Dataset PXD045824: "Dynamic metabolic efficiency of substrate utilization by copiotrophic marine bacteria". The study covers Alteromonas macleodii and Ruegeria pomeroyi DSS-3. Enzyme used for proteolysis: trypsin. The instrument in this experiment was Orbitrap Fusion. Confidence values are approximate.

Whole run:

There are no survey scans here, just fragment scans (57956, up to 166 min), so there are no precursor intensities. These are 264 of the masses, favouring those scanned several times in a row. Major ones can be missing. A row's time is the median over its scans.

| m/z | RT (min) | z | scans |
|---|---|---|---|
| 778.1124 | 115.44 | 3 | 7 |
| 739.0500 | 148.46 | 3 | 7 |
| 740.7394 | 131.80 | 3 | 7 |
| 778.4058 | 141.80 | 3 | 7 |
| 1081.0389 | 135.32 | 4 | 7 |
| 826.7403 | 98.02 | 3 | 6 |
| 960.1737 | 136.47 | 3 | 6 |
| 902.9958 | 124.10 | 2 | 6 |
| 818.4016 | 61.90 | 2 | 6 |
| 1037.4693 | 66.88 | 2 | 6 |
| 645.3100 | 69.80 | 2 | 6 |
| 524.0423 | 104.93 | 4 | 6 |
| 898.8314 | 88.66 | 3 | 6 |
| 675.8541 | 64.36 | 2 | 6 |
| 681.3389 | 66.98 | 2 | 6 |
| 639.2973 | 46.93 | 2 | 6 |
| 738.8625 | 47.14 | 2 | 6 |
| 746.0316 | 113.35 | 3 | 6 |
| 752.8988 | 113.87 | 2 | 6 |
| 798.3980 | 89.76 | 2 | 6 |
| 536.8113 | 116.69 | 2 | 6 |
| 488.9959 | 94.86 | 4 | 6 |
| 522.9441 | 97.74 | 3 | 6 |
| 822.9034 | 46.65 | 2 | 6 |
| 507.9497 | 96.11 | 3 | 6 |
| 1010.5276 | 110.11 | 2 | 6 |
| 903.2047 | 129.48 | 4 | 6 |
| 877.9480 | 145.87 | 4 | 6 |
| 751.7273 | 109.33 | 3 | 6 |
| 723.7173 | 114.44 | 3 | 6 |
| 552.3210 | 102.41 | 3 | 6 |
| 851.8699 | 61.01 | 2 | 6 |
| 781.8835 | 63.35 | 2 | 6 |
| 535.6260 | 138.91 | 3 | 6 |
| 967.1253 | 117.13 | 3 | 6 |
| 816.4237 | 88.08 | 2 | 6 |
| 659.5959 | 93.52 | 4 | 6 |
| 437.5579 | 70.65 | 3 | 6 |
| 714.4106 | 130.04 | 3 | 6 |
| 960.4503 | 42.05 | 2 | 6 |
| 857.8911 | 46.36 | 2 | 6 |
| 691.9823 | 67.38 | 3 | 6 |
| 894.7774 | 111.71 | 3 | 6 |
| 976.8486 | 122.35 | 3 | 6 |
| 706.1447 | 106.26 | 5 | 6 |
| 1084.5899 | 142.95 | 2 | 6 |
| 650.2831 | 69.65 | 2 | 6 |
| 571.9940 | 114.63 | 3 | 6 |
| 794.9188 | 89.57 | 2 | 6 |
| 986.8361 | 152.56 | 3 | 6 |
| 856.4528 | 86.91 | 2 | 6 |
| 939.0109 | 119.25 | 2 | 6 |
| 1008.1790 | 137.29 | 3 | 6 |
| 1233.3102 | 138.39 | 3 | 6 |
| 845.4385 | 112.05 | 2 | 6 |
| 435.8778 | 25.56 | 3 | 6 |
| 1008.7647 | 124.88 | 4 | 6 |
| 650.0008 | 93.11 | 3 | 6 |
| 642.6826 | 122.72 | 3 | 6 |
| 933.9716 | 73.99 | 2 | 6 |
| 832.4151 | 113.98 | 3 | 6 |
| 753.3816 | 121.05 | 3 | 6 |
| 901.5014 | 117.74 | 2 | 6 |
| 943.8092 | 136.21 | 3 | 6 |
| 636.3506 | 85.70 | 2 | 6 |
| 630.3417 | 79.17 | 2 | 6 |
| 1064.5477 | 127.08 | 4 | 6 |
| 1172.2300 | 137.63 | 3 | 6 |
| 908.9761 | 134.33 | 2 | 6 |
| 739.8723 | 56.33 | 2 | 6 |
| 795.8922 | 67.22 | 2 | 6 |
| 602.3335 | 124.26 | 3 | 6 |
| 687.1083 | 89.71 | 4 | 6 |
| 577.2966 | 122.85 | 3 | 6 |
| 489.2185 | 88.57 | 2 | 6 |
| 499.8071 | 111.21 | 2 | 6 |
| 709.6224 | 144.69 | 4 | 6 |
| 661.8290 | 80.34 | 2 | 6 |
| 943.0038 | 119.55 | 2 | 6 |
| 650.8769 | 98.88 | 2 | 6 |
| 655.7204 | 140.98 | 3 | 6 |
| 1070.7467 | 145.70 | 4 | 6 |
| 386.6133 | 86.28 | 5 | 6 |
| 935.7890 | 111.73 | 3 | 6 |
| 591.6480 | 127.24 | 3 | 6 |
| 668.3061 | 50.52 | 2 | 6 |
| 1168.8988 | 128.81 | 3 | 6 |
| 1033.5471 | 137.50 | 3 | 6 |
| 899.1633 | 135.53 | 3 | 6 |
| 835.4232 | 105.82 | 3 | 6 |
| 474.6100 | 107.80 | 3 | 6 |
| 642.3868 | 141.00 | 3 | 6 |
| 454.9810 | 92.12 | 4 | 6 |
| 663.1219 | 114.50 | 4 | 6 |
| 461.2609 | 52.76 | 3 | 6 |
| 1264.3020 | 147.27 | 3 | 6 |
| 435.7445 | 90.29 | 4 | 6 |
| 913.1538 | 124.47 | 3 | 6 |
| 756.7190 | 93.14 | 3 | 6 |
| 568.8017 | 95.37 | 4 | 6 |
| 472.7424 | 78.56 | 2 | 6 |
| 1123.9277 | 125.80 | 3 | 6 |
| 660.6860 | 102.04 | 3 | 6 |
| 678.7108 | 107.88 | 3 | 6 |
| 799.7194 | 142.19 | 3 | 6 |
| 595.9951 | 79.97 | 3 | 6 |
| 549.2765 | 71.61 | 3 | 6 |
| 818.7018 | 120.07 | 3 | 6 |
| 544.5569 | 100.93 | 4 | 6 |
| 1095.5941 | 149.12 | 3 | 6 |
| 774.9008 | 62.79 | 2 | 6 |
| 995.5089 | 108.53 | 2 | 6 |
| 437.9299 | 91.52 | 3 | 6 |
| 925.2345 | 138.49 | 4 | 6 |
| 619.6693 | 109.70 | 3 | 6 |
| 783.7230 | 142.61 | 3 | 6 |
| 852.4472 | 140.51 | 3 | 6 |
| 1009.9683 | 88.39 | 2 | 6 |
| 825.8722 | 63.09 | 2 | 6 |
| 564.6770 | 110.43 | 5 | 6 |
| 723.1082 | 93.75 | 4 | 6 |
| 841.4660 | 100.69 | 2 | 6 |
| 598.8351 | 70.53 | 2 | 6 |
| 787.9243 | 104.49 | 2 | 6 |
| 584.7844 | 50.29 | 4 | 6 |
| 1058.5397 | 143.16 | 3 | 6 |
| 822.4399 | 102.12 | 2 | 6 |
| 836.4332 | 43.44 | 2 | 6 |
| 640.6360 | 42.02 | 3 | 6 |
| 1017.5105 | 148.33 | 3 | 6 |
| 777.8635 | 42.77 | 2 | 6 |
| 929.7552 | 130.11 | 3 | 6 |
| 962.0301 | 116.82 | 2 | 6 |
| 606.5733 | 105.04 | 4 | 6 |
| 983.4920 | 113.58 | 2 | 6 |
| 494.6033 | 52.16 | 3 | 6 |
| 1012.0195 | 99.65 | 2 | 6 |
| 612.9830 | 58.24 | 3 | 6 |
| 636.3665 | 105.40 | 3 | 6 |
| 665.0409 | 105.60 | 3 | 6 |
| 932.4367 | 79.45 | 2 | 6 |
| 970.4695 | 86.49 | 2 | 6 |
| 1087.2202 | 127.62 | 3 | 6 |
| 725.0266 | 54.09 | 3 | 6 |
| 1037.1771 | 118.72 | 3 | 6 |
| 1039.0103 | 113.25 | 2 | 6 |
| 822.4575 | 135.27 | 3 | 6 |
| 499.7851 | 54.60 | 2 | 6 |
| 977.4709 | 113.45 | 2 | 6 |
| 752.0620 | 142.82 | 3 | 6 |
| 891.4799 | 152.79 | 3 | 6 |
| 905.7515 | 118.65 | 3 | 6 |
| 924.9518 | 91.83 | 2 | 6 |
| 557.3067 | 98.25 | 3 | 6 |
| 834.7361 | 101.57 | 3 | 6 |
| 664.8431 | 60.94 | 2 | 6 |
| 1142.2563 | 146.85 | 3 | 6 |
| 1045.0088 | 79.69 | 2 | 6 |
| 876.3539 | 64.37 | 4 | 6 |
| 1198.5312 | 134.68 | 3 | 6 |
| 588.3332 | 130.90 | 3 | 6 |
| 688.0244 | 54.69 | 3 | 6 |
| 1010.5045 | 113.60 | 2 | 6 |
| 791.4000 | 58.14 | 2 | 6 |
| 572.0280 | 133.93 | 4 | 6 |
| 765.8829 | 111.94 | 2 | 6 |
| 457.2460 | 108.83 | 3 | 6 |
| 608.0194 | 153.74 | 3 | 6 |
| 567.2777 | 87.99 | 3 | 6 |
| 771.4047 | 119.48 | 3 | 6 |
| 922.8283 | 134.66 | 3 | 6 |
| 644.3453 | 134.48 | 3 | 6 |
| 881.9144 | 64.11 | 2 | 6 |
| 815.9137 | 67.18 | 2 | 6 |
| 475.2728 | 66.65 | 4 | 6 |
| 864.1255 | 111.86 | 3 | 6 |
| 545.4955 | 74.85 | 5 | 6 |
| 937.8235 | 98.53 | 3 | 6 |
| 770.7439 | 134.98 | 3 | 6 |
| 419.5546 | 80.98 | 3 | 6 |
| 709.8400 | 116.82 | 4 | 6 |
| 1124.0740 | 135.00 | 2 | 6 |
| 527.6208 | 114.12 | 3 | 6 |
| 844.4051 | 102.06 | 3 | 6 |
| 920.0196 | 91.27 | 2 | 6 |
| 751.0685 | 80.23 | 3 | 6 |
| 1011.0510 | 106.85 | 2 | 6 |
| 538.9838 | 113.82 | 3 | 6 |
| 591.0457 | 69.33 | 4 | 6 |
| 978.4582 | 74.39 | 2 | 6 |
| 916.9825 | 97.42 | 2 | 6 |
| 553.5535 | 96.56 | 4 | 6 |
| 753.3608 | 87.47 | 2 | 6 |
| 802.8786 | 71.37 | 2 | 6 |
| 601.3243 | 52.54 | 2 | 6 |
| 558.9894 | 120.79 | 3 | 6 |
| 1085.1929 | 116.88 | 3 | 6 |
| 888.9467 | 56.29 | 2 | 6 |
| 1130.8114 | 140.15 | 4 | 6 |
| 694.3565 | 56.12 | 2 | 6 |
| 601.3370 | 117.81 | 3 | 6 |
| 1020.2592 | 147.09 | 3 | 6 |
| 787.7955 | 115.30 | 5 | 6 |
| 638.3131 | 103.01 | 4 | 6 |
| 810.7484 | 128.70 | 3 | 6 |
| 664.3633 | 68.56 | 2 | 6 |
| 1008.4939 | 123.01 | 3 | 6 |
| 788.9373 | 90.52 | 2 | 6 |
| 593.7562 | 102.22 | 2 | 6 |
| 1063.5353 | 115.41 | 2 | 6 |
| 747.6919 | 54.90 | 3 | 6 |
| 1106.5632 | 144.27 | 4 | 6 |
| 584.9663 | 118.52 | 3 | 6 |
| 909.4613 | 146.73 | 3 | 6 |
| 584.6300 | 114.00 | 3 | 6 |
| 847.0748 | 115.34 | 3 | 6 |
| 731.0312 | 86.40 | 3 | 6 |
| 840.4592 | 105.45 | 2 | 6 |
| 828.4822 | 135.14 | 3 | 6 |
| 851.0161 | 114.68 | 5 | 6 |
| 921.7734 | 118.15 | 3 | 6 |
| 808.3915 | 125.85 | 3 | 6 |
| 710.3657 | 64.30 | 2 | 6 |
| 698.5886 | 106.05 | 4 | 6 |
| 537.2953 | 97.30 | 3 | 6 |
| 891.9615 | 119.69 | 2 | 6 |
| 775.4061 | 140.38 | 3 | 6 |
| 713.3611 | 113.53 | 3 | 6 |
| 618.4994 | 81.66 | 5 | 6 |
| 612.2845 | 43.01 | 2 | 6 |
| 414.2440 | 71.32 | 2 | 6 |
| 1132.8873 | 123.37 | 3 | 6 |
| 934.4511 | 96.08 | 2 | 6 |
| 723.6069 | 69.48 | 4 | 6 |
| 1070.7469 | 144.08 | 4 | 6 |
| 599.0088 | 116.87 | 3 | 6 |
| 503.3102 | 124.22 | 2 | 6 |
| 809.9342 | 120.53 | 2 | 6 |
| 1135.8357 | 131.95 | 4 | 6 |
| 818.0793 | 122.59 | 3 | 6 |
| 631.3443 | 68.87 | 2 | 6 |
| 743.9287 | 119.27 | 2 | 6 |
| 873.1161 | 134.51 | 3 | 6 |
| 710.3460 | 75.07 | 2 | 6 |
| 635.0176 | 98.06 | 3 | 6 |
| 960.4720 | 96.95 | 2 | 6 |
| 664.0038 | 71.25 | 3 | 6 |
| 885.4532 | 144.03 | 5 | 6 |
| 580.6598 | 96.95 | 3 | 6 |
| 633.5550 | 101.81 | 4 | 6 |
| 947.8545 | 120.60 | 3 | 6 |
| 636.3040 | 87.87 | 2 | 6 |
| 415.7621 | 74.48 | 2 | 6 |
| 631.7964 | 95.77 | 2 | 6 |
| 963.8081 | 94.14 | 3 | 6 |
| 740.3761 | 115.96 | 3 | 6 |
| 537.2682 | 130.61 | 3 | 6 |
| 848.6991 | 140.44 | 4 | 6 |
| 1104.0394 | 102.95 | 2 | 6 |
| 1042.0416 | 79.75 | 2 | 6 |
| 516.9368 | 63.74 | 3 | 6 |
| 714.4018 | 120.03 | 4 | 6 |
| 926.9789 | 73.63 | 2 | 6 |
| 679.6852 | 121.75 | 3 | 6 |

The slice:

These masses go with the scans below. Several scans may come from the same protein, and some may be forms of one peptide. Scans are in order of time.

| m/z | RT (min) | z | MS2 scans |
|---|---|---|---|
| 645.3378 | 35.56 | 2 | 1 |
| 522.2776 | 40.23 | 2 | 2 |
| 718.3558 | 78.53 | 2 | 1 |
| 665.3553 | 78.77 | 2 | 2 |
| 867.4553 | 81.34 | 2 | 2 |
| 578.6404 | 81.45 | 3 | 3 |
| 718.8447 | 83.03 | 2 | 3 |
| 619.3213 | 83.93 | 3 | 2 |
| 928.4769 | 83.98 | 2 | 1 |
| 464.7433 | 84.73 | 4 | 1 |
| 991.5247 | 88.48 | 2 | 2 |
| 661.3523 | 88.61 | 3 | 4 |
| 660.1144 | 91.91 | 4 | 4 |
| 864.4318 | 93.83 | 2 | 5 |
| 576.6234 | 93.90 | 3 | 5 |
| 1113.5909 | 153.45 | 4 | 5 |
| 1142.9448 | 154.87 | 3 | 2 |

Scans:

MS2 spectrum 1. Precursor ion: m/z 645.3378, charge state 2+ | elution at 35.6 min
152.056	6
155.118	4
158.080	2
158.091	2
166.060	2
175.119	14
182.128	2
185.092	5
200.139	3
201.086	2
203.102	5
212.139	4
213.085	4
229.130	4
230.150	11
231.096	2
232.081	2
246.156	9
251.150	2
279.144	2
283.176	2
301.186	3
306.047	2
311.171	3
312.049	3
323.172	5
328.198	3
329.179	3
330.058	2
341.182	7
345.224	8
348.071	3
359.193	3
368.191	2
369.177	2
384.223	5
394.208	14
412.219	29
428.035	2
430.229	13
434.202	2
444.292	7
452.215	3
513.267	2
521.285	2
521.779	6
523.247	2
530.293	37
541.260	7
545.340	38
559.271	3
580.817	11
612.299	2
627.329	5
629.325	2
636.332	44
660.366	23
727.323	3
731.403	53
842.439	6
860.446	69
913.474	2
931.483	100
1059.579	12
First choice: ETKAEADTVVAR
Confidence: 0.99
Peak labels:
158.091  y1-NH3
175.119  y1
200.139  int. KA
201.086  int. AE
203.102  a2
212.139  int. TK-H2O
213.085  b2-H2O
229.130  y2-NH3
230.150  int. TK
231.096  b2
246.156  y2
283.176  int. TKA-H2O
301.186  int. TKA
311.171  int. KAE-H2O
328.198  y3-NH3
329.179  int. KAE
341.182  b3-H2O
345.224  y3
359.193  b3
412.219  b4-H2O
430.229  b4
444.292  y4
521.285  y10-H2O 2+
521.779  y10-NH3 2+
530.293  y10 2+
541.260  b5-H2O
545.340  y5
559.271  b5
580.817  y11 2+
612.299  b6-H2O
636.332  parent-H2O 2+
660.366  y6
727.323  b7-H2O
731.403  y7
842.439  y8-H2O
860.446  y8
913.474  y9-H2O
931.483  y9
1059.579  y10

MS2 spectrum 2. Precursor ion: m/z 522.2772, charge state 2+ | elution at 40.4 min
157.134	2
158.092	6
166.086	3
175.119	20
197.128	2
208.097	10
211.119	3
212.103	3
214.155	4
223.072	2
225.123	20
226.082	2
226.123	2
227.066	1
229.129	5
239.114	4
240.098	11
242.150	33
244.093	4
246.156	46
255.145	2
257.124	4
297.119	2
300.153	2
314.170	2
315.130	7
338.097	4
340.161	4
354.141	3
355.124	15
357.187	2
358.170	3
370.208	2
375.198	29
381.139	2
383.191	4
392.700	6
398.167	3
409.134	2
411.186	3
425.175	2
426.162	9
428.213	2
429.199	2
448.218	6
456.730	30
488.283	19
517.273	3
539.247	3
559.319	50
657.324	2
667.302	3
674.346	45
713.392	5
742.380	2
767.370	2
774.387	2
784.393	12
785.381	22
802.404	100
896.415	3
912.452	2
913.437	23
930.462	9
First choice: IQQDAIEAR
Confidence: 0.99
Peak labels:
158.092  y1-NH3
175.119  y1
214.155  a2
225.123  b2-NH3
229.129  y2-NH3
242.150  b2
244.093  int. QD
246.156  y2
257.124  int. QQ
300.153  int. DAI
314.170  int. AIE
315.130  int. QDA
357.187  y3-H2O
358.170  y3-NH3
370.208  b3
375.198  y3
392.700  y7-H2O 2+
428.213  int. QDAI
429.199  int. DAIE
456.730  y8-H2O 2+
488.283  y4
539.247  b5-NH3
559.319  y5
657.324  y6-NH3
674.346  y6
784.393  y7-H2O
785.381  y7-NH3
802.404  y7
912.452  y8-H2O
913.437  y8-NH3
930.462  y8

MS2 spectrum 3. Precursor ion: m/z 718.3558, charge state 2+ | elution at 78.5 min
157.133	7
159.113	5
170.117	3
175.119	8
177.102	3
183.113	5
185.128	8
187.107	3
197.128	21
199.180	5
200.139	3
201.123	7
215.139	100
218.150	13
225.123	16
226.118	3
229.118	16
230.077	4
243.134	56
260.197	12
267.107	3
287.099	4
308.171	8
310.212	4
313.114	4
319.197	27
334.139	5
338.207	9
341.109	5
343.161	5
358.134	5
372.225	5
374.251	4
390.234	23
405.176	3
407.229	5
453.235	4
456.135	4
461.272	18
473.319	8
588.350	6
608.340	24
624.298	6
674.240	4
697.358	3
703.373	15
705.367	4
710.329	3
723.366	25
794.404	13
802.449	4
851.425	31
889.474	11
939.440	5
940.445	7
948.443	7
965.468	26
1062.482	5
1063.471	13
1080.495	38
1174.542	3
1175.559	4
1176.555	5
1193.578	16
First choice: ELLDNGADFAATAK
Confidence: 0.99
Peak labels:
200.139  y2-H2O
201.123  y2-NH3
215.139  a2
218.150  y2
225.123  b2-H2O
229.118  int. LD
230.077  int. DN
243.134  b2
287.099  int. DNG
319.197  y3
334.139  int. ADF
338.207  b3-H2O
343.161  int. LDN
358.134  int. DNGA
372.225  y4-H2O
390.234  y4
405.176  int. ADFA
453.235  b4-H2O
461.272  y5
608.340  y6
624.298  b6-H2O
723.366  y7
794.404  y8
851.425  y9
948.443  y10-NH3
965.468  y10
1062.482  y11-H2O
1063.471  y11-NH3
1080.495  y11
1175.559  y12-H2O
1176.555  y12-NH3
1193.578  y12

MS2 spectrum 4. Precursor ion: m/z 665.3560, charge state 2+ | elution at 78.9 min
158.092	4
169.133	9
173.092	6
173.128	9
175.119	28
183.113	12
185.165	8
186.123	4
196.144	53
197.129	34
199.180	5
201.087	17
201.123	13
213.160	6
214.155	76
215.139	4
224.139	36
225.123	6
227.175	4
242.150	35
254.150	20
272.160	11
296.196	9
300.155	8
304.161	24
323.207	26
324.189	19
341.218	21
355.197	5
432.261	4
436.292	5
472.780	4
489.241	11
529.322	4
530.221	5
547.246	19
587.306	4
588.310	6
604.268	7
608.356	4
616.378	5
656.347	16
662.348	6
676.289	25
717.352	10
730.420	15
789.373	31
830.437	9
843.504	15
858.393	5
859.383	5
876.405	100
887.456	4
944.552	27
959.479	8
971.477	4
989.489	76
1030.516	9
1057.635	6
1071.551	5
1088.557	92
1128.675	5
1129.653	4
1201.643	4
First choice: QIVLSLENEER
Confidence: 0.99
Peak labels:
158.092  y1-NH3
173.128  int. LS-CO
175.119  y1
183.113  int. LS-H2O
185.165  int. IV-CO
201.123  int. LS
213.160  int. IV
214.155  a2
224.139  b2-H2O
225.123  b2-NH3
242.150  b2
304.161  y2
323.207  b3-H2O
324.189  b3-NH3
341.218  b3
436.292  b4-H2O
530.221  y4-NH3
547.246  y4
656.347  parent-H2O 2+
676.289  y5
789.373  y6
858.393  y7-H2O
859.383  y7-NH3
876.405  y7
971.477  y8-H2O
989.489  y8
1088.557  y9
1201.643  y10
Further peaks fit a co-eluting peptide: AEVAELLDGQER, 2+, precursor 665.34. Ions: b2 201.087, b3 300.155, y4 489.241, y5 604.268, y6 717.352, y7 830.437, y8 959.479, y9 1030.516

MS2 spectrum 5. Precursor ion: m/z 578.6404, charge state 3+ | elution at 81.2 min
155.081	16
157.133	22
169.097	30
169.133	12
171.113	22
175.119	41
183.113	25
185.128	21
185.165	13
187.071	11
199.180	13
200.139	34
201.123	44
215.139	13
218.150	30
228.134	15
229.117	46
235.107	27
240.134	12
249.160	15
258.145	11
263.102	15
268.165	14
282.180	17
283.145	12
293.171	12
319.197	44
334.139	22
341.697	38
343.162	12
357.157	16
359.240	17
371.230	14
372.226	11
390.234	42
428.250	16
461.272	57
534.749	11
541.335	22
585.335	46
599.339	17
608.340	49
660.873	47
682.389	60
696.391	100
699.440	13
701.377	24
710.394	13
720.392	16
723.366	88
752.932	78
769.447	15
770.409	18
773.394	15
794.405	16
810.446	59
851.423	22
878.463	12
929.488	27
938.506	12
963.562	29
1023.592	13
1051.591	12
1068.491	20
Relative to scan 3, the neutral mass is about 298.20 Da heavier. Recurring here: that scan's y2, y3, y4, y5, y6, y7, y8 and y9. Shifted by that mass: that scan's b2 to 541.335 (b5 here).
First choice: AVKELLDNGADFAATAK
Confidence: 0.99
Peak labels:
171.113  b2
200.139  y2-H2O
201.123  y2-NH3
218.150  y2
282.180  b3-NH3
319.197  y3
334.139  int. ADF
343.162  int. LDN
371.230  int. KEL
372.226  y4-H2O
390.234  y4
428.250  b4
461.272  y5
541.335  b5
608.340  y6
723.366  y7
769.447  b7
773.394  y15-H2O 2+
794.405  y8
851.423  y9
Further peaks fit a co-eluting peptide: LDIASNRPALPPEIAR, 3+, precursor 578.33. Ions: y1 175.119, b2 229.117, y3 359.240, y5 585.335, y6 682.389, b9 938.506, y9 963.562, b10 1051.591

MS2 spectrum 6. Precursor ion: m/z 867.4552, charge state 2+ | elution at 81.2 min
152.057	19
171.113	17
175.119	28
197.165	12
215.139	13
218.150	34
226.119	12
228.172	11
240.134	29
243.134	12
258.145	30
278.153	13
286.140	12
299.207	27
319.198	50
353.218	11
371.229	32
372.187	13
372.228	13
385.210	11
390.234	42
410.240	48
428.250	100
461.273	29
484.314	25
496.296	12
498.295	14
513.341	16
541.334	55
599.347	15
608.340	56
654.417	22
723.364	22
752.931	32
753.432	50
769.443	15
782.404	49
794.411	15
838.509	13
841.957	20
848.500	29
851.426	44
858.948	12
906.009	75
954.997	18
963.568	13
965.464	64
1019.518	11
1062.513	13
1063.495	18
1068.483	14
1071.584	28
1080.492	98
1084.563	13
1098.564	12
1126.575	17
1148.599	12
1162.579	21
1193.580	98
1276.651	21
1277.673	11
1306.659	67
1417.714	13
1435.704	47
Same neutral mass as scan 5, at another charge and at about the same time. The peaks in common include scan 5's y2, y3, y4, y5, y6, y7, y8 and y9.
First choice: AVKELLDNGADFAATAK
Confidence: 0.99
Peak labels:
171.113  b2
215.139  int. EL-CO
218.150  y2
228.172  int. VK
240.134  int. KE-H2O
243.134  int. EL
258.145  int. KE
299.207  b3
319.198  y3
353.218  int. KEL-H2O
371.229  int. KEL
372.228  y4-H2O
390.234  y4
410.240  b4-H2O
428.250  b4
461.273  y5
484.314  int. KELL
513.341  a5
541.334  b5
608.340  y6
654.417  b6
723.364  y7
769.443  b7
782.404  y15 2+
794.411  y8
851.426  y9
858.948  parent-NH3 2+
965.464  y10
1080.492  y11
1126.575  b11
1193.580  y12
1306.659  y13
1435.704  y14

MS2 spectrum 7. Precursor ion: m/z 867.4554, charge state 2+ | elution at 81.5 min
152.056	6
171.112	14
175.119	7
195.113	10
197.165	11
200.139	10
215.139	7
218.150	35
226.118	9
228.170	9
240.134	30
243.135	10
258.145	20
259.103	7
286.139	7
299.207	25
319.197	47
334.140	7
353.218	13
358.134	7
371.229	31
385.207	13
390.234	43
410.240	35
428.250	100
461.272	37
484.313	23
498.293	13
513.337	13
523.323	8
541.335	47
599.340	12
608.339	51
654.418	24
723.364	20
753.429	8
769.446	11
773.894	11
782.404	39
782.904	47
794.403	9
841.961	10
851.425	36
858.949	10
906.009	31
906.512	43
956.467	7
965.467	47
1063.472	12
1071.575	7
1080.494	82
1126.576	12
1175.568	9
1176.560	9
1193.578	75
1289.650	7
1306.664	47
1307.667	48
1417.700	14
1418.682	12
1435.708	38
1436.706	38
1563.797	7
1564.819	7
The same precursor as scan 6 and at about the same time. The peaks in common include scan 6's y8, y9, y10, y11, y12, y13, y14 and y15 2+.
First choice: AVKELLDNGADFAATAK
Confidence: 0.99
Peak labels:
171.112  b2
200.139  y2-H2O
215.139  int. EL-CO
218.150  y2
228.170  int. VK
240.134  int. KE-H2O
243.135  int. EL
258.145  int. KE
299.207  b3
319.197  y3
334.140  int. ADF
353.218  int. KEL-H2O
358.134  int. DNGA
371.229  int. KEL
390.234  y4
410.240  b4-H2O
428.250  b4
461.272  y5
484.313  int. KELL
513.337  a5
523.323  b5-H2O
541.335  b5
608.339  y6
654.418  b6
723.364  y7
769.446  b7
773.894  y15-NH3 2+
782.404  y15 2+
782.904  y15 2+ 13C
794.403  y8
851.425  y9
858.949  parent-NH3 2+
965.467  y10
1063.472  y11-NH3
1080.494  y11
1126.576  b11
1175.568  y12-H2O
1176.560  y12-NH3
1193.578  y12
1306.664  y13
1307.667  y13 13C
1417.700  y14-H2O
1418.682  y14-NH3
1435.708  y14
1436.706  y14 13C
1563.797  y15

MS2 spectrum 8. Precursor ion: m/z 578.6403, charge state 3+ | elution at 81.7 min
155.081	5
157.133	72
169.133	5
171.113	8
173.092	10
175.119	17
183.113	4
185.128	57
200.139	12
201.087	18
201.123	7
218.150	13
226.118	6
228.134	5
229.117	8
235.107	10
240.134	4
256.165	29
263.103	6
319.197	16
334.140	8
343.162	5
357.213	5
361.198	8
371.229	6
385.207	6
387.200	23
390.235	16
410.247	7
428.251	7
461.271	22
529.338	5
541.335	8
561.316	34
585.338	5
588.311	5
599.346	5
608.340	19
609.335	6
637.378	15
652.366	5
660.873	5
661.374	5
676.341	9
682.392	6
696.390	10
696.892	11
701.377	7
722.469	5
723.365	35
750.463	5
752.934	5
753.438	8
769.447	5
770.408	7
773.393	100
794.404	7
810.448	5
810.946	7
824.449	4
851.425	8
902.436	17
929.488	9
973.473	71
The same precursor as scan 5. The peaks in common include that scan's y2, y3, y4, y5, y6, y7, y8 and y9.
First choice: AVKELLDNGADFAATAK
Confidence: 0.99
Peak labels:
171.113  b2
200.139  y2-H2O
201.123  y2-NH3
218.150  y2
319.197  y3
334.140  int. ADF
343.162  int. LDN
357.213  int. VKE
371.229  int. KEL
390.235  y4
428.251  b4
461.271  y5
541.335  b5
608.340  y6
723.365  y7
769.447  b7
773.393  y15-H2O 2+
794.404  y8
851.425  y9

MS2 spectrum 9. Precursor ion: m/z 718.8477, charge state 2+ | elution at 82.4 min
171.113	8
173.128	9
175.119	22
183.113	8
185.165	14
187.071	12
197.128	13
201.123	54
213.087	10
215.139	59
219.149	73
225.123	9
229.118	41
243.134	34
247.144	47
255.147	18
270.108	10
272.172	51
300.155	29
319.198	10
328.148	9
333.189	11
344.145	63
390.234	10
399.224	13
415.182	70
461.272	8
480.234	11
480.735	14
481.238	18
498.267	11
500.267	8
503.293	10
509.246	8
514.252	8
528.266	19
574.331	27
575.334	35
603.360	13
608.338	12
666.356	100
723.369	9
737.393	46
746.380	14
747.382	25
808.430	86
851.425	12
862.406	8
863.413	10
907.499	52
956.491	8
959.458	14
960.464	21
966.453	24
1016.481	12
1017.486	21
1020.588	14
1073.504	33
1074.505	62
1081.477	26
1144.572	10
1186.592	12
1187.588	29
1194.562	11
Relative to scan 3, the neutral mass is about 0.98 Da heavier. Recurring here: that scan's b2, y3, y4, y5, y6, y7 and y9. Moved by the same mass: scan 3's y10 to 966.453, y11 to 1081.477, y12 to 1194.562.
First choice: ELLDN(+0.98)GADFAATAK
Confidence: 0.99
Peak labels:
201.123  y2-NH3
215.139  a2
225.123  b2-H2O
243.134  b2
319.198  y3
390.234  y4
461.272  y5
608.338  y6
723.369  y7
851.425  y9
966.453  y10
1081.477  y11
1194.562  y12

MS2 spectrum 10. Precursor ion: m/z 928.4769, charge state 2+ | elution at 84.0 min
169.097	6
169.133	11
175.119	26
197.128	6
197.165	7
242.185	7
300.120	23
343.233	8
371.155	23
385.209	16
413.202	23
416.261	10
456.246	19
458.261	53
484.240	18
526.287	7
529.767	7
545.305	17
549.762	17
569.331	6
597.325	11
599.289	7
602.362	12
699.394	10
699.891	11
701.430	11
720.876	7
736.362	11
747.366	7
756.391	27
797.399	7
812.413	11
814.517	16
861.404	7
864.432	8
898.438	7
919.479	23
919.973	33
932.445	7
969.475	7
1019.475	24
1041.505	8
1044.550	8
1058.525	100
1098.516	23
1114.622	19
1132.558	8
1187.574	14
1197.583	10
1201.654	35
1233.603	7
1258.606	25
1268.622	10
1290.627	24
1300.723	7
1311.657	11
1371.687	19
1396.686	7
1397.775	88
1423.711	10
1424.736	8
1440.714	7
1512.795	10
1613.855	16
First choice: KSEAPALDEVRDELAGR
Confidence: 0.99
Peak labels:
175.119  y1
416.261  y4
458.261  y8 2+
545.305  y5
720.876  y13 2+
756.391  y14 2+
812.413  b8
864.432  y16 2+
919.479  parent-H2O 2+
919.973  parent-NH3 2+
1044.550  y9
1311.657  b12
1423.711  y13-NH3
1440.714  b13
Further peaks fit a co-eluting peptide: APSDIIAEPPQPSETFR, 2+, precursor 927.96. Ions: b2 169.097, b4 371.155, b5 484.240, b6 597.325, y6 736.362, b8 797.399, y9 1058.525, y10 1187.574, y11 1258.606, y12 1371.687

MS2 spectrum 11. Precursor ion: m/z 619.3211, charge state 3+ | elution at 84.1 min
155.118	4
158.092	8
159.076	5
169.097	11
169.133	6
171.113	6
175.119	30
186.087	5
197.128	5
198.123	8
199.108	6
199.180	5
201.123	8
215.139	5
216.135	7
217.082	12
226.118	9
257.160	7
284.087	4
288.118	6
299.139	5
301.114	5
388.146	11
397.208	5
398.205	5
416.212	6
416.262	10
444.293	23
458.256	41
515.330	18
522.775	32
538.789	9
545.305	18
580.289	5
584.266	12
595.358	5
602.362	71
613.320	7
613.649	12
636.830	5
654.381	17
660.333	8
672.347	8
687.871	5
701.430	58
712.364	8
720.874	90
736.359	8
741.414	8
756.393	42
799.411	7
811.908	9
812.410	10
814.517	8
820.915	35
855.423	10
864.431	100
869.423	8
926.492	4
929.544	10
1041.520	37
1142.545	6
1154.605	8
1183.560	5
Same neutral mass as scan 10, at another charge and at about the same time. The peaks in common include scan 10's b8, y1, y4, y5, y8 2+, y13 2+, y14 2+ and y16 2+.
First choice: KSEAPALDEVRDELAGR
Confidence: 0.99
Peak labels:
158.092  y1-NH3
169.097  int. AP
175.119  y1
198.123  b2-H2O
199.108  b2-NH3
216.135  b2
217.082  int. SE
288.118  int. SEA
397.208  int. PALD
398.205  b4-H2O
416.212  b4
416.262  y4
458.256  y8 2+
522.775  y9 2+
545.305  y5
580.289  y10 2+
613.320  parent-H2O 3+
613.649  parent-NH3 3+
636.830  y11 2+
660.333  y6
672.347  y12 2+
712.364  y13-NH3 2+
720.874  y13 2+
756.393  y14 2+
799.411  y7-NH3
811.908  y15-H2O 2+
812.410  b8
820.915  y15 2+
855.423  y16-H2O 2+
864.431  y16 2+
1142.545  y10-NH3

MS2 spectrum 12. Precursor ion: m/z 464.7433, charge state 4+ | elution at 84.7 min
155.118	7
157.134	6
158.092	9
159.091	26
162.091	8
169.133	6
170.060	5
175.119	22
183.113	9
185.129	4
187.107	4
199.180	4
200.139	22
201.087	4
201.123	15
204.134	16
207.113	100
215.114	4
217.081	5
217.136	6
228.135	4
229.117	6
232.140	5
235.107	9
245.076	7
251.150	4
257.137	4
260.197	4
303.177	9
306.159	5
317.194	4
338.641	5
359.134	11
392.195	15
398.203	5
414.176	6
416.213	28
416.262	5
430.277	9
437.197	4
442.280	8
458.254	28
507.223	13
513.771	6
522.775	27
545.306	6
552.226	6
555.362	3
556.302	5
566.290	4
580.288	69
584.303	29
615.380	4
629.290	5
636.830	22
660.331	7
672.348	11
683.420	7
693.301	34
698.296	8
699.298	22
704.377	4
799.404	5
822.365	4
The same neutral mass as scan 11, in a different charge state. Shared peaks include scan 11's y4, y5, y6, y8 2+, y9 2+, y10 2+, y11 2+ and y12 2+.
First choice: KSEAPALDEVRDELAGR
Confidence: 0.99
Peak labels:
158.092  y1-NH3
175.119  y1
215.114  y2-NH3
232.140  y2
257.137  b5 2+
303.177  y3
398.203  b4-H2O
416.213  b4
416.262  y4
458.254  y8 2+
513.771  y9-H2O 2+
522.775  y9 2+
545.306  y5
566.290  b6-H2O
580.288  y10 2+
584.303  b6
636.830  y11 2+
660.331  y6
672.348  y12 2+
799.404  y7-NH3

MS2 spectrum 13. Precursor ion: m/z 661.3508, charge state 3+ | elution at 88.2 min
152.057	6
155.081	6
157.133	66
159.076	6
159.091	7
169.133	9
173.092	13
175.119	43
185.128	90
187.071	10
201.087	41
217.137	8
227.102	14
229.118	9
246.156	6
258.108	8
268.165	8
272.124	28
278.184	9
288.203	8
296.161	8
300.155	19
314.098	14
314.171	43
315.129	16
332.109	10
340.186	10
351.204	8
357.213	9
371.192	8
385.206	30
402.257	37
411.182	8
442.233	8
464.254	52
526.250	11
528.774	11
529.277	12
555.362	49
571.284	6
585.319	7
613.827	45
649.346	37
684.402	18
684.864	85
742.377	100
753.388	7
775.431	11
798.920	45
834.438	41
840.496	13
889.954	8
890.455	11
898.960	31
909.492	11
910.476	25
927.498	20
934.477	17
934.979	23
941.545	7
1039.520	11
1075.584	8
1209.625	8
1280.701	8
First choice: LAEAIDAAGIEPELADARR selected as M+1
Confidence: 0.90
Peak labels:
157.133  a2
159.076  int. DA-CO
173.092  int. AE-CO
175.119  y1
185.128  b2
187.071  int. DA
201.087  int. AE
227.102  int. EP
229.118  int. ID
258.108  int. DAA
272.124  int. AEA
296.161  b3-H2O
300.155  int. AID
314.171  b3
315.129  int. DAAG
340.186  int. IEP
351.204  y6 2+
357.213  a4
371.192  int. AIDA
385.206  b4
402.257  y3
464.254  y8 2+
526.250  int. PELAD
528.774  y9 2+
529.277  y9 2+ 13C
585.319  y10 2+
613.827  y11 2+
649.346  y12 2+
684.864  y13 2+
742.377  y14 2+
798.920  y15 2+
834.438  y16 2+
889.954  y17-H2O 2+
890.455  y17-H2O 2+ 13C
898.960  y17 2+
909.492  y8-H2O
910.476  y8-NH3
927.498  y8
934.477  y18 2+
934.979  y18 2+ 13C
1039.520  y9-NH3
1209.625  y11-NH3

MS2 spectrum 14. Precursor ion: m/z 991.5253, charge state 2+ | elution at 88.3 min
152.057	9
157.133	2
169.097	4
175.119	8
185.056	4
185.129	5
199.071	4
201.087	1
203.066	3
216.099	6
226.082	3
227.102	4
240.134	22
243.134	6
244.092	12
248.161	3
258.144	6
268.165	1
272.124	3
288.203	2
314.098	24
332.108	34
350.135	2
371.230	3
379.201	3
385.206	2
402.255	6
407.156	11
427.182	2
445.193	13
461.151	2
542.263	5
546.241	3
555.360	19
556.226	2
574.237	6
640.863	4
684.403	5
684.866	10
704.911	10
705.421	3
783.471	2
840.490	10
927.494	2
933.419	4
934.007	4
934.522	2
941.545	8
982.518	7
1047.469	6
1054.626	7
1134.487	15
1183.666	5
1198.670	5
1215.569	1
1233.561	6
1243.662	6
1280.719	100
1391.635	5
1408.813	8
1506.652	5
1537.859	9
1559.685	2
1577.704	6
First choice: DSEIEKPELTGVEPAVLR
Confidence: 0.99
Peak labels:
169.097  int. PA
175.119  y1
185.056  b2-H2O
203.066  b2
227.102  int. PE
240.134  int. EK-H2O
243.134  int. EI
258.144  int. EK
268.165  int. PAV
288.203  y2
314.098  b3-H2O
332.108  b3
371.230  int. IEK
427.182  b4-H2O
445.193  b4
546.241  a5
555.360  y5
556.226  b5-H2O
574.237  b5
640.863  y12 2+
684.403  y6
704.911  y13 2+
783.471  y7
840.490  y8
934.007  y17 2+
941.545  y9
982.518  parent-H2O 2+
1054.626  y10
1183.666  y11
1280.719  y12
1408.813  y13
1537.859  y14
Further peaks fit a co-eluting peptide: NEYADGTVSGGPMYYMTK, 2+, precursor 992.43. Ions: b2 244.092, y2 248.161, y3 379.201, b3 407.156, y4 542.263, y7 933.419, y9 1047.469, y10 1134.487, y11 1233.561, y13 1391.635, y14 1506.652, y15 1577.704

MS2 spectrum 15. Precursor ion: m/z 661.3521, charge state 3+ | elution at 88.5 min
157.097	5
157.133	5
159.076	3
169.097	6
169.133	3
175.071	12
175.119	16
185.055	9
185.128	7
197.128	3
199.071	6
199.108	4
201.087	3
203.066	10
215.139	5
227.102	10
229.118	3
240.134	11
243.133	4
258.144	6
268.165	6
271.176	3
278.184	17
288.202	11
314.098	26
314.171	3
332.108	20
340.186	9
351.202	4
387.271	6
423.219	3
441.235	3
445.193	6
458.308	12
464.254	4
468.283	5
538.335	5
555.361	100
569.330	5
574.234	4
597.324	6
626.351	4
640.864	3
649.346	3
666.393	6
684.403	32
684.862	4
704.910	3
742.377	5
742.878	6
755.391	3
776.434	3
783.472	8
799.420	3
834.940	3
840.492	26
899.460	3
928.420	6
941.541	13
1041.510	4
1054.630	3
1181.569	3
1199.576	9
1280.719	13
Same neutral mass as scan 14, at another charge and at about the same time. Shared peaks include that scan's y6, y7, y8, y9, y10, y12, y12 2+ and y13 2+.
First choice: DSEIEKPELTGVEPAVLR
Confidence: 0.99
Peak labels:
157.097  int. GV
159.076  int. TG
169.097  int. PA
175.071  a2
175.119  y1
185.055  b2-H2O
197.128  int. LT-H2O
199.108  int. PE-CO
203.066  b2
215.139  int. LT
227.102  int. PE
229.118  int. VE
240.134  int. EK-H2O
243.133  int. EI
258.144  int. EK
268.165  int. PAV
271.176  y2-NH3
278.184  y5 2+
288.202  y2
314.098  b3-H2O
332.108  b3
340.186  int. PEL
387.271  y3
441.235  int. PELT
445.193  b4
458.308  y4
468.283  int. IEKP
538.335  y5-NH3
555.361  y5
574.234  b5
597.324  int. PELTGV
640.864  y12 2+
666.393  y6-H2O
684.403  y6
704.910  y13 2+
783.472  y7
840.492  y8
928.420  b8
941.541  y9
1041.510  b9
1054.630  y10
1181.569  b11-H2O
1199.576  b11
1280.719  y12

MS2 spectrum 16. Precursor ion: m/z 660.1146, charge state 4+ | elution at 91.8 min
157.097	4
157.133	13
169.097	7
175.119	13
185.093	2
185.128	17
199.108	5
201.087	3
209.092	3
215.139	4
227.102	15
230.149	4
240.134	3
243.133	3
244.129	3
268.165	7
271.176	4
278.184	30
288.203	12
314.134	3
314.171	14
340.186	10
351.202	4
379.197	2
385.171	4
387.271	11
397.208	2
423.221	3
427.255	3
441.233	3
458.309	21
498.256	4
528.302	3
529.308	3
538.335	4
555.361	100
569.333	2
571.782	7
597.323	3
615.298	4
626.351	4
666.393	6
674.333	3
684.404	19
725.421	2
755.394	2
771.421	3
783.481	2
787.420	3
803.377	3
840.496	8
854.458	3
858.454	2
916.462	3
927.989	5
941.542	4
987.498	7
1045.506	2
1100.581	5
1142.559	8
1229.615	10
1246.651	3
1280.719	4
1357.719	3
Against scan 14, this peptide measures about 655.39 Da heavier. Shared peaks include scan 14's y1, y2, y5, y6, y8, y9 and y12. Shifted by that mass: scan 14's b2 to 858.454 (b8 here), b3 to 987.498 (b9 here), b4 to 1100.581 (b10 here), b5 to 1229.615 (b11 here).
First choice: LAELTKDSEIEKPELTGVEPAVLR
Confidence: 0.99
Peak labels:
157.097  int. GV
157.133  a2
169.097  int. PA
175.119  y1
185.128  b2
199.108  int. PE-CO
201.087  int. AE
209.092  int. PE-H2O
215.139  int. LT
227.102  int. PE
230.149  int. TK
243.133  int. EL
244.129  int. KD
268.165  int. PAV
271.176  y2-NH3
278.184  y5 2+
288.203  y2
314.171  b3
340.186  int. PEL
387.271  y3
397.208  int. VEPA
427.255  b4
441.233  int. PELT
458.309  y4
498.256  int. PELTG
528.302  b5
538.335  y5-NH3
555.361  y5
597.323  int. PELTGV
666.393  y6-H2O
684.404  y6
771.421  b7
840.496  y8
858.454  b8
927.989  b17 2+
941.542  y9
987.498  b9
1100.581  b10
1229.615  b11
1280.719  y12
1357.719  b12

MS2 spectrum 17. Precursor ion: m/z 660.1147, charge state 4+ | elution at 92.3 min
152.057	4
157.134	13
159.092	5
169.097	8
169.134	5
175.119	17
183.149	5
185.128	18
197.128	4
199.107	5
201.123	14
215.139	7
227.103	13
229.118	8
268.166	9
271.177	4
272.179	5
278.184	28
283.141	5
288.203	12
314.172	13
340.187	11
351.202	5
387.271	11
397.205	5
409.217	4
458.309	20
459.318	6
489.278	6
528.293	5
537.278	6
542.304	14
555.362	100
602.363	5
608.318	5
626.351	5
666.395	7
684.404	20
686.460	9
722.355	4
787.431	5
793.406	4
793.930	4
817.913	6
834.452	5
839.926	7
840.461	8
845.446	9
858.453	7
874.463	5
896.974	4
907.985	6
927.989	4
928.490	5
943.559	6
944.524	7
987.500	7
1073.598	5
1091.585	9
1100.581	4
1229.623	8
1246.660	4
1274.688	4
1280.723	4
Same precursor as scan 16. The peaks in common include that scan's y1, y2, y3, y4, y5, y5 2+, y6 and y12.
First choice: LAELTKDSEIEKPELTGVEPAVLR
Confidence: 0.99
Peak labels:
157.134  a2
169.097  int. PA
175.119  y1
185.128  b2
197.128  int. LT-H2O
199.107  int. PE-CO
201.123  int. VE-CO
215.139  int. LT
227.103  int. PE
229.118  int. VE
268.166  int. PAV
271.177  y2-NH3
278.184  y5 2+
288.203  y2
314.172  b3
340.187  int. PEL
387.271  y3
397.205  int. VEPA
458.309  y4
555.362  y5
666.395  y6-H2O
684.404  y6
858.453  b8
927.989  b17 2+
928.490  b17 2+ 13C
987.500  b9
1100.581  b10
1229.623  b11
1280.723  y12

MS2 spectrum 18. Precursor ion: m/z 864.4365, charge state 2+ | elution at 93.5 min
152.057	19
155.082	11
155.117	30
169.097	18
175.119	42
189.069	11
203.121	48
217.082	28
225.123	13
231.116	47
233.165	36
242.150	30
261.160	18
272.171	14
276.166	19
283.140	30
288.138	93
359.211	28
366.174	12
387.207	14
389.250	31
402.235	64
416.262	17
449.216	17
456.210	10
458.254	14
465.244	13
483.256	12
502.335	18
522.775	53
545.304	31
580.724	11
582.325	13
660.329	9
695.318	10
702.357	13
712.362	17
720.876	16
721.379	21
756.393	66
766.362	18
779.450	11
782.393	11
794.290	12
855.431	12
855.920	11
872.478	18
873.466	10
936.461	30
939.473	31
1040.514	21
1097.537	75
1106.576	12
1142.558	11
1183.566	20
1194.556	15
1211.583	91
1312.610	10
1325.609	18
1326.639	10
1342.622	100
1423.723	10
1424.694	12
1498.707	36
Compared with scan 10, the neutral mass is about 128.08 Da lighter. Recurring here: scan 10's y1, y4, y5, y8 2+, y13 2+ and y14 2+. Moved by the same mass: scan 10's b12 to 1183.566 (b11 here), b13 to 1312.610 (b12 here).
First choice: SEAPALDEVRDELAGR
Confidence: 0.90
Peak labels:
175.119  y1
217.082  b2
242.150  int. LAG
416.262  y4
456.210  b5
458.254  y8 2+
522.775  y9 2+
545.304  y5
660.329  y6
712.362  y13-NH3 2+
720.876  y13 2+
721.379  y13 2+ 13C
756.393  y14 2+
855.431  parent-H2O 2+
855.920  parent-NH3 2+
1183.566  b11
1312.610  b12
1423.723  y13-NH3
Further peaks fit a co-eluting peptide: VMGVMNGTC(+57.02)NYILTR, 2+, precursor 864.91. Ions: b2 231.116, y2 276.166, b3 288.138, b4 387.207, y3 389.250, y4 502.335, y7 939.473, y8 1040.514, y9 1097.537, y10 1211.583, y11 1342.622, y13 1498.707

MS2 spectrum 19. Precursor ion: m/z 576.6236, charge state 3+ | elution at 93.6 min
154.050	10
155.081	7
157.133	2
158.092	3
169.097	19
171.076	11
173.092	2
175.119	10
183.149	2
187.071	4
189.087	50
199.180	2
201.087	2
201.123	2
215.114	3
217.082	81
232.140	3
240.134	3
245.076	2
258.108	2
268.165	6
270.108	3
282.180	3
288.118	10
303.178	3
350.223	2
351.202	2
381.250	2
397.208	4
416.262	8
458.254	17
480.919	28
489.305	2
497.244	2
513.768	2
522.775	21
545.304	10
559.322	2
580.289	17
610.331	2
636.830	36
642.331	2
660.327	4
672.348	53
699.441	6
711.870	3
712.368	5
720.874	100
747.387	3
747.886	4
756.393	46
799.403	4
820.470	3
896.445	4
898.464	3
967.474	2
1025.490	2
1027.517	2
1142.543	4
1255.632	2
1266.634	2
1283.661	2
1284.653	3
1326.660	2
The same neutral mass as scan 18, in a different charge state and at about the same time. The peaks in common include scan 18's y1, y4, y5, y6, y8 2+, y9 2+, y13 2+ and y14 2+.
First choice: SEAPALDEVRDELAGR
Confidence: 0.99
Peak labels:
158.092  y1-NH3
169.097  int. AP
173.092  int. EA-CO
175.119  y1
189.087  a2
201.087  int. EA
215.114  y2-NH3
217.082  b2
232.140  y2
240.134  int. APA
245.076  int. DE
270.108  b3-H2O
282.180  int. PAL
288.118  b3
303.178  y3
397.208  int. PALD
416.262  y4
458.254  y8 2+
480.919  y13 3+
513.768  y9-H2O 2+
522.775  y9 2+
545.304  y5
580.289  y10 2+
636.830  y11 2+
660.327  y6
672.348  y12 2+
711.870  y13-H2O 2+
712.368  y13-NH3 2+
720.874  y13 2+
747.387  y14-H2O 2+
747.886  y14-NH3 2+
756.393  y14 2+
799.403  y7-NH3
1027.517  y9-NH3
1142.543  y10-NH3
1255.632  y11-NH3
1326.660  y12-NH3

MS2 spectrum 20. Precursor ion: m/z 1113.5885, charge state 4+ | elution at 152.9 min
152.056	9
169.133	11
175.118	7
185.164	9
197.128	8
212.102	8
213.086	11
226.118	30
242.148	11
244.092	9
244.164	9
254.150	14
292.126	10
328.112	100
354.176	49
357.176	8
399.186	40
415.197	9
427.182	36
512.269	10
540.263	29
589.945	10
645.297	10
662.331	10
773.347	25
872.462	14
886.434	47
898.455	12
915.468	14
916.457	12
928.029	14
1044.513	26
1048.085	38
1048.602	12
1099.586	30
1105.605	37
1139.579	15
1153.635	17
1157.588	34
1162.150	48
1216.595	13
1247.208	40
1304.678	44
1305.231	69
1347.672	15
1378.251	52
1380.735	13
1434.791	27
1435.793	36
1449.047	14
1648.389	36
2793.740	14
First choice: ASLPQQYQQLPDDVLFDGILDQLVQQTLLKQQQKGETPK
Confidence: 0.90
Peak labels:
244.164  y2
254.150  b3-H2O
328.112  int. PDD
354.176  int. PQQ
357.176  int. LDQ
427.182  int. PDDV
540.263  int. PDDVL
645.297  int. PQQYQ
898.455  b8-H2O
916.457  b8
1044.513  b9
1048.085  y18 2+
1105.605  y19 2+
1139.579  b10-H2O
1153.635  y10-H2O
1157.588  b10
1162.150  y20 2+
1247.208  y22 2+
1378.251  y24 2+
1434.791  y25 2+

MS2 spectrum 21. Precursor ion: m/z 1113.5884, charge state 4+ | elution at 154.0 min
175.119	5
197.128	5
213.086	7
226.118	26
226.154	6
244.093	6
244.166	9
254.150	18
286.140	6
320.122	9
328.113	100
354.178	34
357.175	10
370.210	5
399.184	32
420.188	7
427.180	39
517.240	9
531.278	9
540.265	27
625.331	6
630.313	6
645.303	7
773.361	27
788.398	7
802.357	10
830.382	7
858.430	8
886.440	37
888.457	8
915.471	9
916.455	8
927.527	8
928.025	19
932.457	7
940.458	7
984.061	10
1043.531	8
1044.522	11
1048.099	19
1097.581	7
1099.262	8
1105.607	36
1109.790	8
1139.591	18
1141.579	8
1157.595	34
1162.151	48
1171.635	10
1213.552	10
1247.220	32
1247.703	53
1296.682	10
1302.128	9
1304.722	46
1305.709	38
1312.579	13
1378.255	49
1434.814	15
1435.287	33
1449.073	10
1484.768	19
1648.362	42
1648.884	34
Same precursor as scan 20. Shared peaks include scan 20's b10, y2, y18 2+, y19 2+, y20 2+, y22 2+, y24 2+ and y25 2+.
First choice: ASLPQQYQQLPDDVLFDGILDQLVQQTLLKQQQKGETPK
Confidence: 0.99
Peak labels:
226.154  y2-H2O
244.166  y2
254.150  b3-H2O
286.140  int. DGI
320.122  int. FDG
328.113  int. PDD
354.178  int. PQQ
357.175  int. LDQ
370.210  int. QQL
420.188  int. QQY
427.180  int. PDDV
517.240  int. PQQY
531.278  y5
540.265  int. PDDVL
625.331  b6
645.303  int. PQQYQ
773.361  int. PQQYQQ
788.398  b7
888.457  a8
916.455  b8
927.527  y16 2+
984.061  y17 2+
1044.522  b9
1048.099  y18 2+
1105.607  y19 2+
1139.591  b10-H2O
1157.595  b10
1162.151  y20 2+
1171.635  y10
1247.220  y22 2+
1304.722  y23 2+
1378.255  y24 2+
1434.814  y25 2+

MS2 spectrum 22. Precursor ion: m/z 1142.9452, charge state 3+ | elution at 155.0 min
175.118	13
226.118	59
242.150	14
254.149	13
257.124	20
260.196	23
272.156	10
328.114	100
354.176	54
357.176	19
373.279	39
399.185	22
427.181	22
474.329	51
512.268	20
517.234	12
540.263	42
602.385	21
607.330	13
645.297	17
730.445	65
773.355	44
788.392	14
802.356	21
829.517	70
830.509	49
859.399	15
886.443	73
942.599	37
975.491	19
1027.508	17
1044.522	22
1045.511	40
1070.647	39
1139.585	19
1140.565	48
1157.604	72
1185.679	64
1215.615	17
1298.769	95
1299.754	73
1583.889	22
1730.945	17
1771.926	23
Relative to scan 21, the neutral mass is about 1024.51 Da lighter. Recurring here: scan 21's b7, b9 and b10.
First choice: ASLPQQYQQLPDDVLFDGILDQLVQQTLLK
Confidence: 0.99
Peak labels:
226.118  int. PQ
242.150  int. QL
254.149  b3-H2O
257.124  int. QQ
260.196  y2
272.156  b3
328.114  int. PDD
354.176  int. PQQ
357.176  int. LDQ
373.279  y3
427.181  int. PDDV
474.329  y4
540.263  int. PDDVL
602.385  y5
607.330  b6-H2O
645.297  int. PQQYQ
730.445  y6
773.355  int. PQQYQQ
788.392  b7
829.517  y7
942.599  y8
1044.522  b9
1070.647  y9
1139.585  b10-H2O
1140.565  b10-NH3
1157.604  b10
1185.679  y10
1298.769  y11
1583.889  y14
1730.945  y15

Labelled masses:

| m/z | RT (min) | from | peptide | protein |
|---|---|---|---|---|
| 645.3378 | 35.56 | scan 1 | ETKAEADTVVAR | Parvulin-like PPIase (Q5LWL7) |
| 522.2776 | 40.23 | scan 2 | IQQDAIEAR | Parvulin-like PPIase (Q5LWL7) |
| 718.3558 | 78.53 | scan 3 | ELLDNGADFAATAK | Parvulin-like PPIase (Q5LWL7) |
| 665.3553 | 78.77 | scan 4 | QIVLSLENEER | Parvulin-like PPIase (Q5LWL7) |
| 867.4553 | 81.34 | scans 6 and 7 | AVKELLDNGADFAATAK | Parvulin-like PPIase (Q5LWL7) |
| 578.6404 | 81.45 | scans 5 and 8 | AVKELLDNGADFAATAK | Parvulin-like PPIase (Q5LWL7) |
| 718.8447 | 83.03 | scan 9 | ELLDN(+0.98)GADFAATAK | Parvulin-like PPIase (Q5LWL7) |
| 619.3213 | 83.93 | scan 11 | KSEAPALDEVRDELAGR | Parvulin-like PPIase (Q5LWL7) |
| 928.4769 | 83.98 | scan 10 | KSEAPALDEVRDELAGR | Parvulin-like PPIase (Q5LWL7) |
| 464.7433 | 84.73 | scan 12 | KSEAPALDEVRDELAGR | Parvulin-like PPIase (Q5LWL7) |
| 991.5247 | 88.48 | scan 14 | DSEIEKPELTGVEPAVLR | Parvulin-like PPIase (Q5LWL7) |
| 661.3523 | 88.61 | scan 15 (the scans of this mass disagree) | DSEIEKPELTGVEPAVLR | Parvulin-like PPIase (Q5LWL7) |
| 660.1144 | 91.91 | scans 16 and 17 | LAELTKDSEIEKPELTGVEPAVLR | Parvulin-like PPIase (Q5LWL7) |
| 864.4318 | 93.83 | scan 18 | SEAPALDEVRDELAGR | Parvulin-like PPIase (Q5LWL7) |
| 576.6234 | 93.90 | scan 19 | SEAPALDEVRDELAGR | Parvulin-like PPIase (Q5LWL7) |
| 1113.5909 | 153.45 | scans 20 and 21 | ASLPQQYQQLPDDVLFDGILDQLVQQTLLKQQQKGETPK | Parvulin-like PPIase (Q5LWL7) |
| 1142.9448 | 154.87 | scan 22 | ASLPQQYQQLPDDVLFDGILDQLVQQTLLK | Parvulin-like PPIase (Q5LWL7) |

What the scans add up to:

- Scans 1, 2, 3, 4, 5, 6, 7, 8, 9, 10, 11, 12, 14, 15, 16, 17, 18, 19, 20, 21 and 22: 11 peptides of Parvulin-like PPIase (SPO0058, Q5LWL7). These scans cover residues 17-28, 44-93, 146-162 and 220-269 of its 276 residues.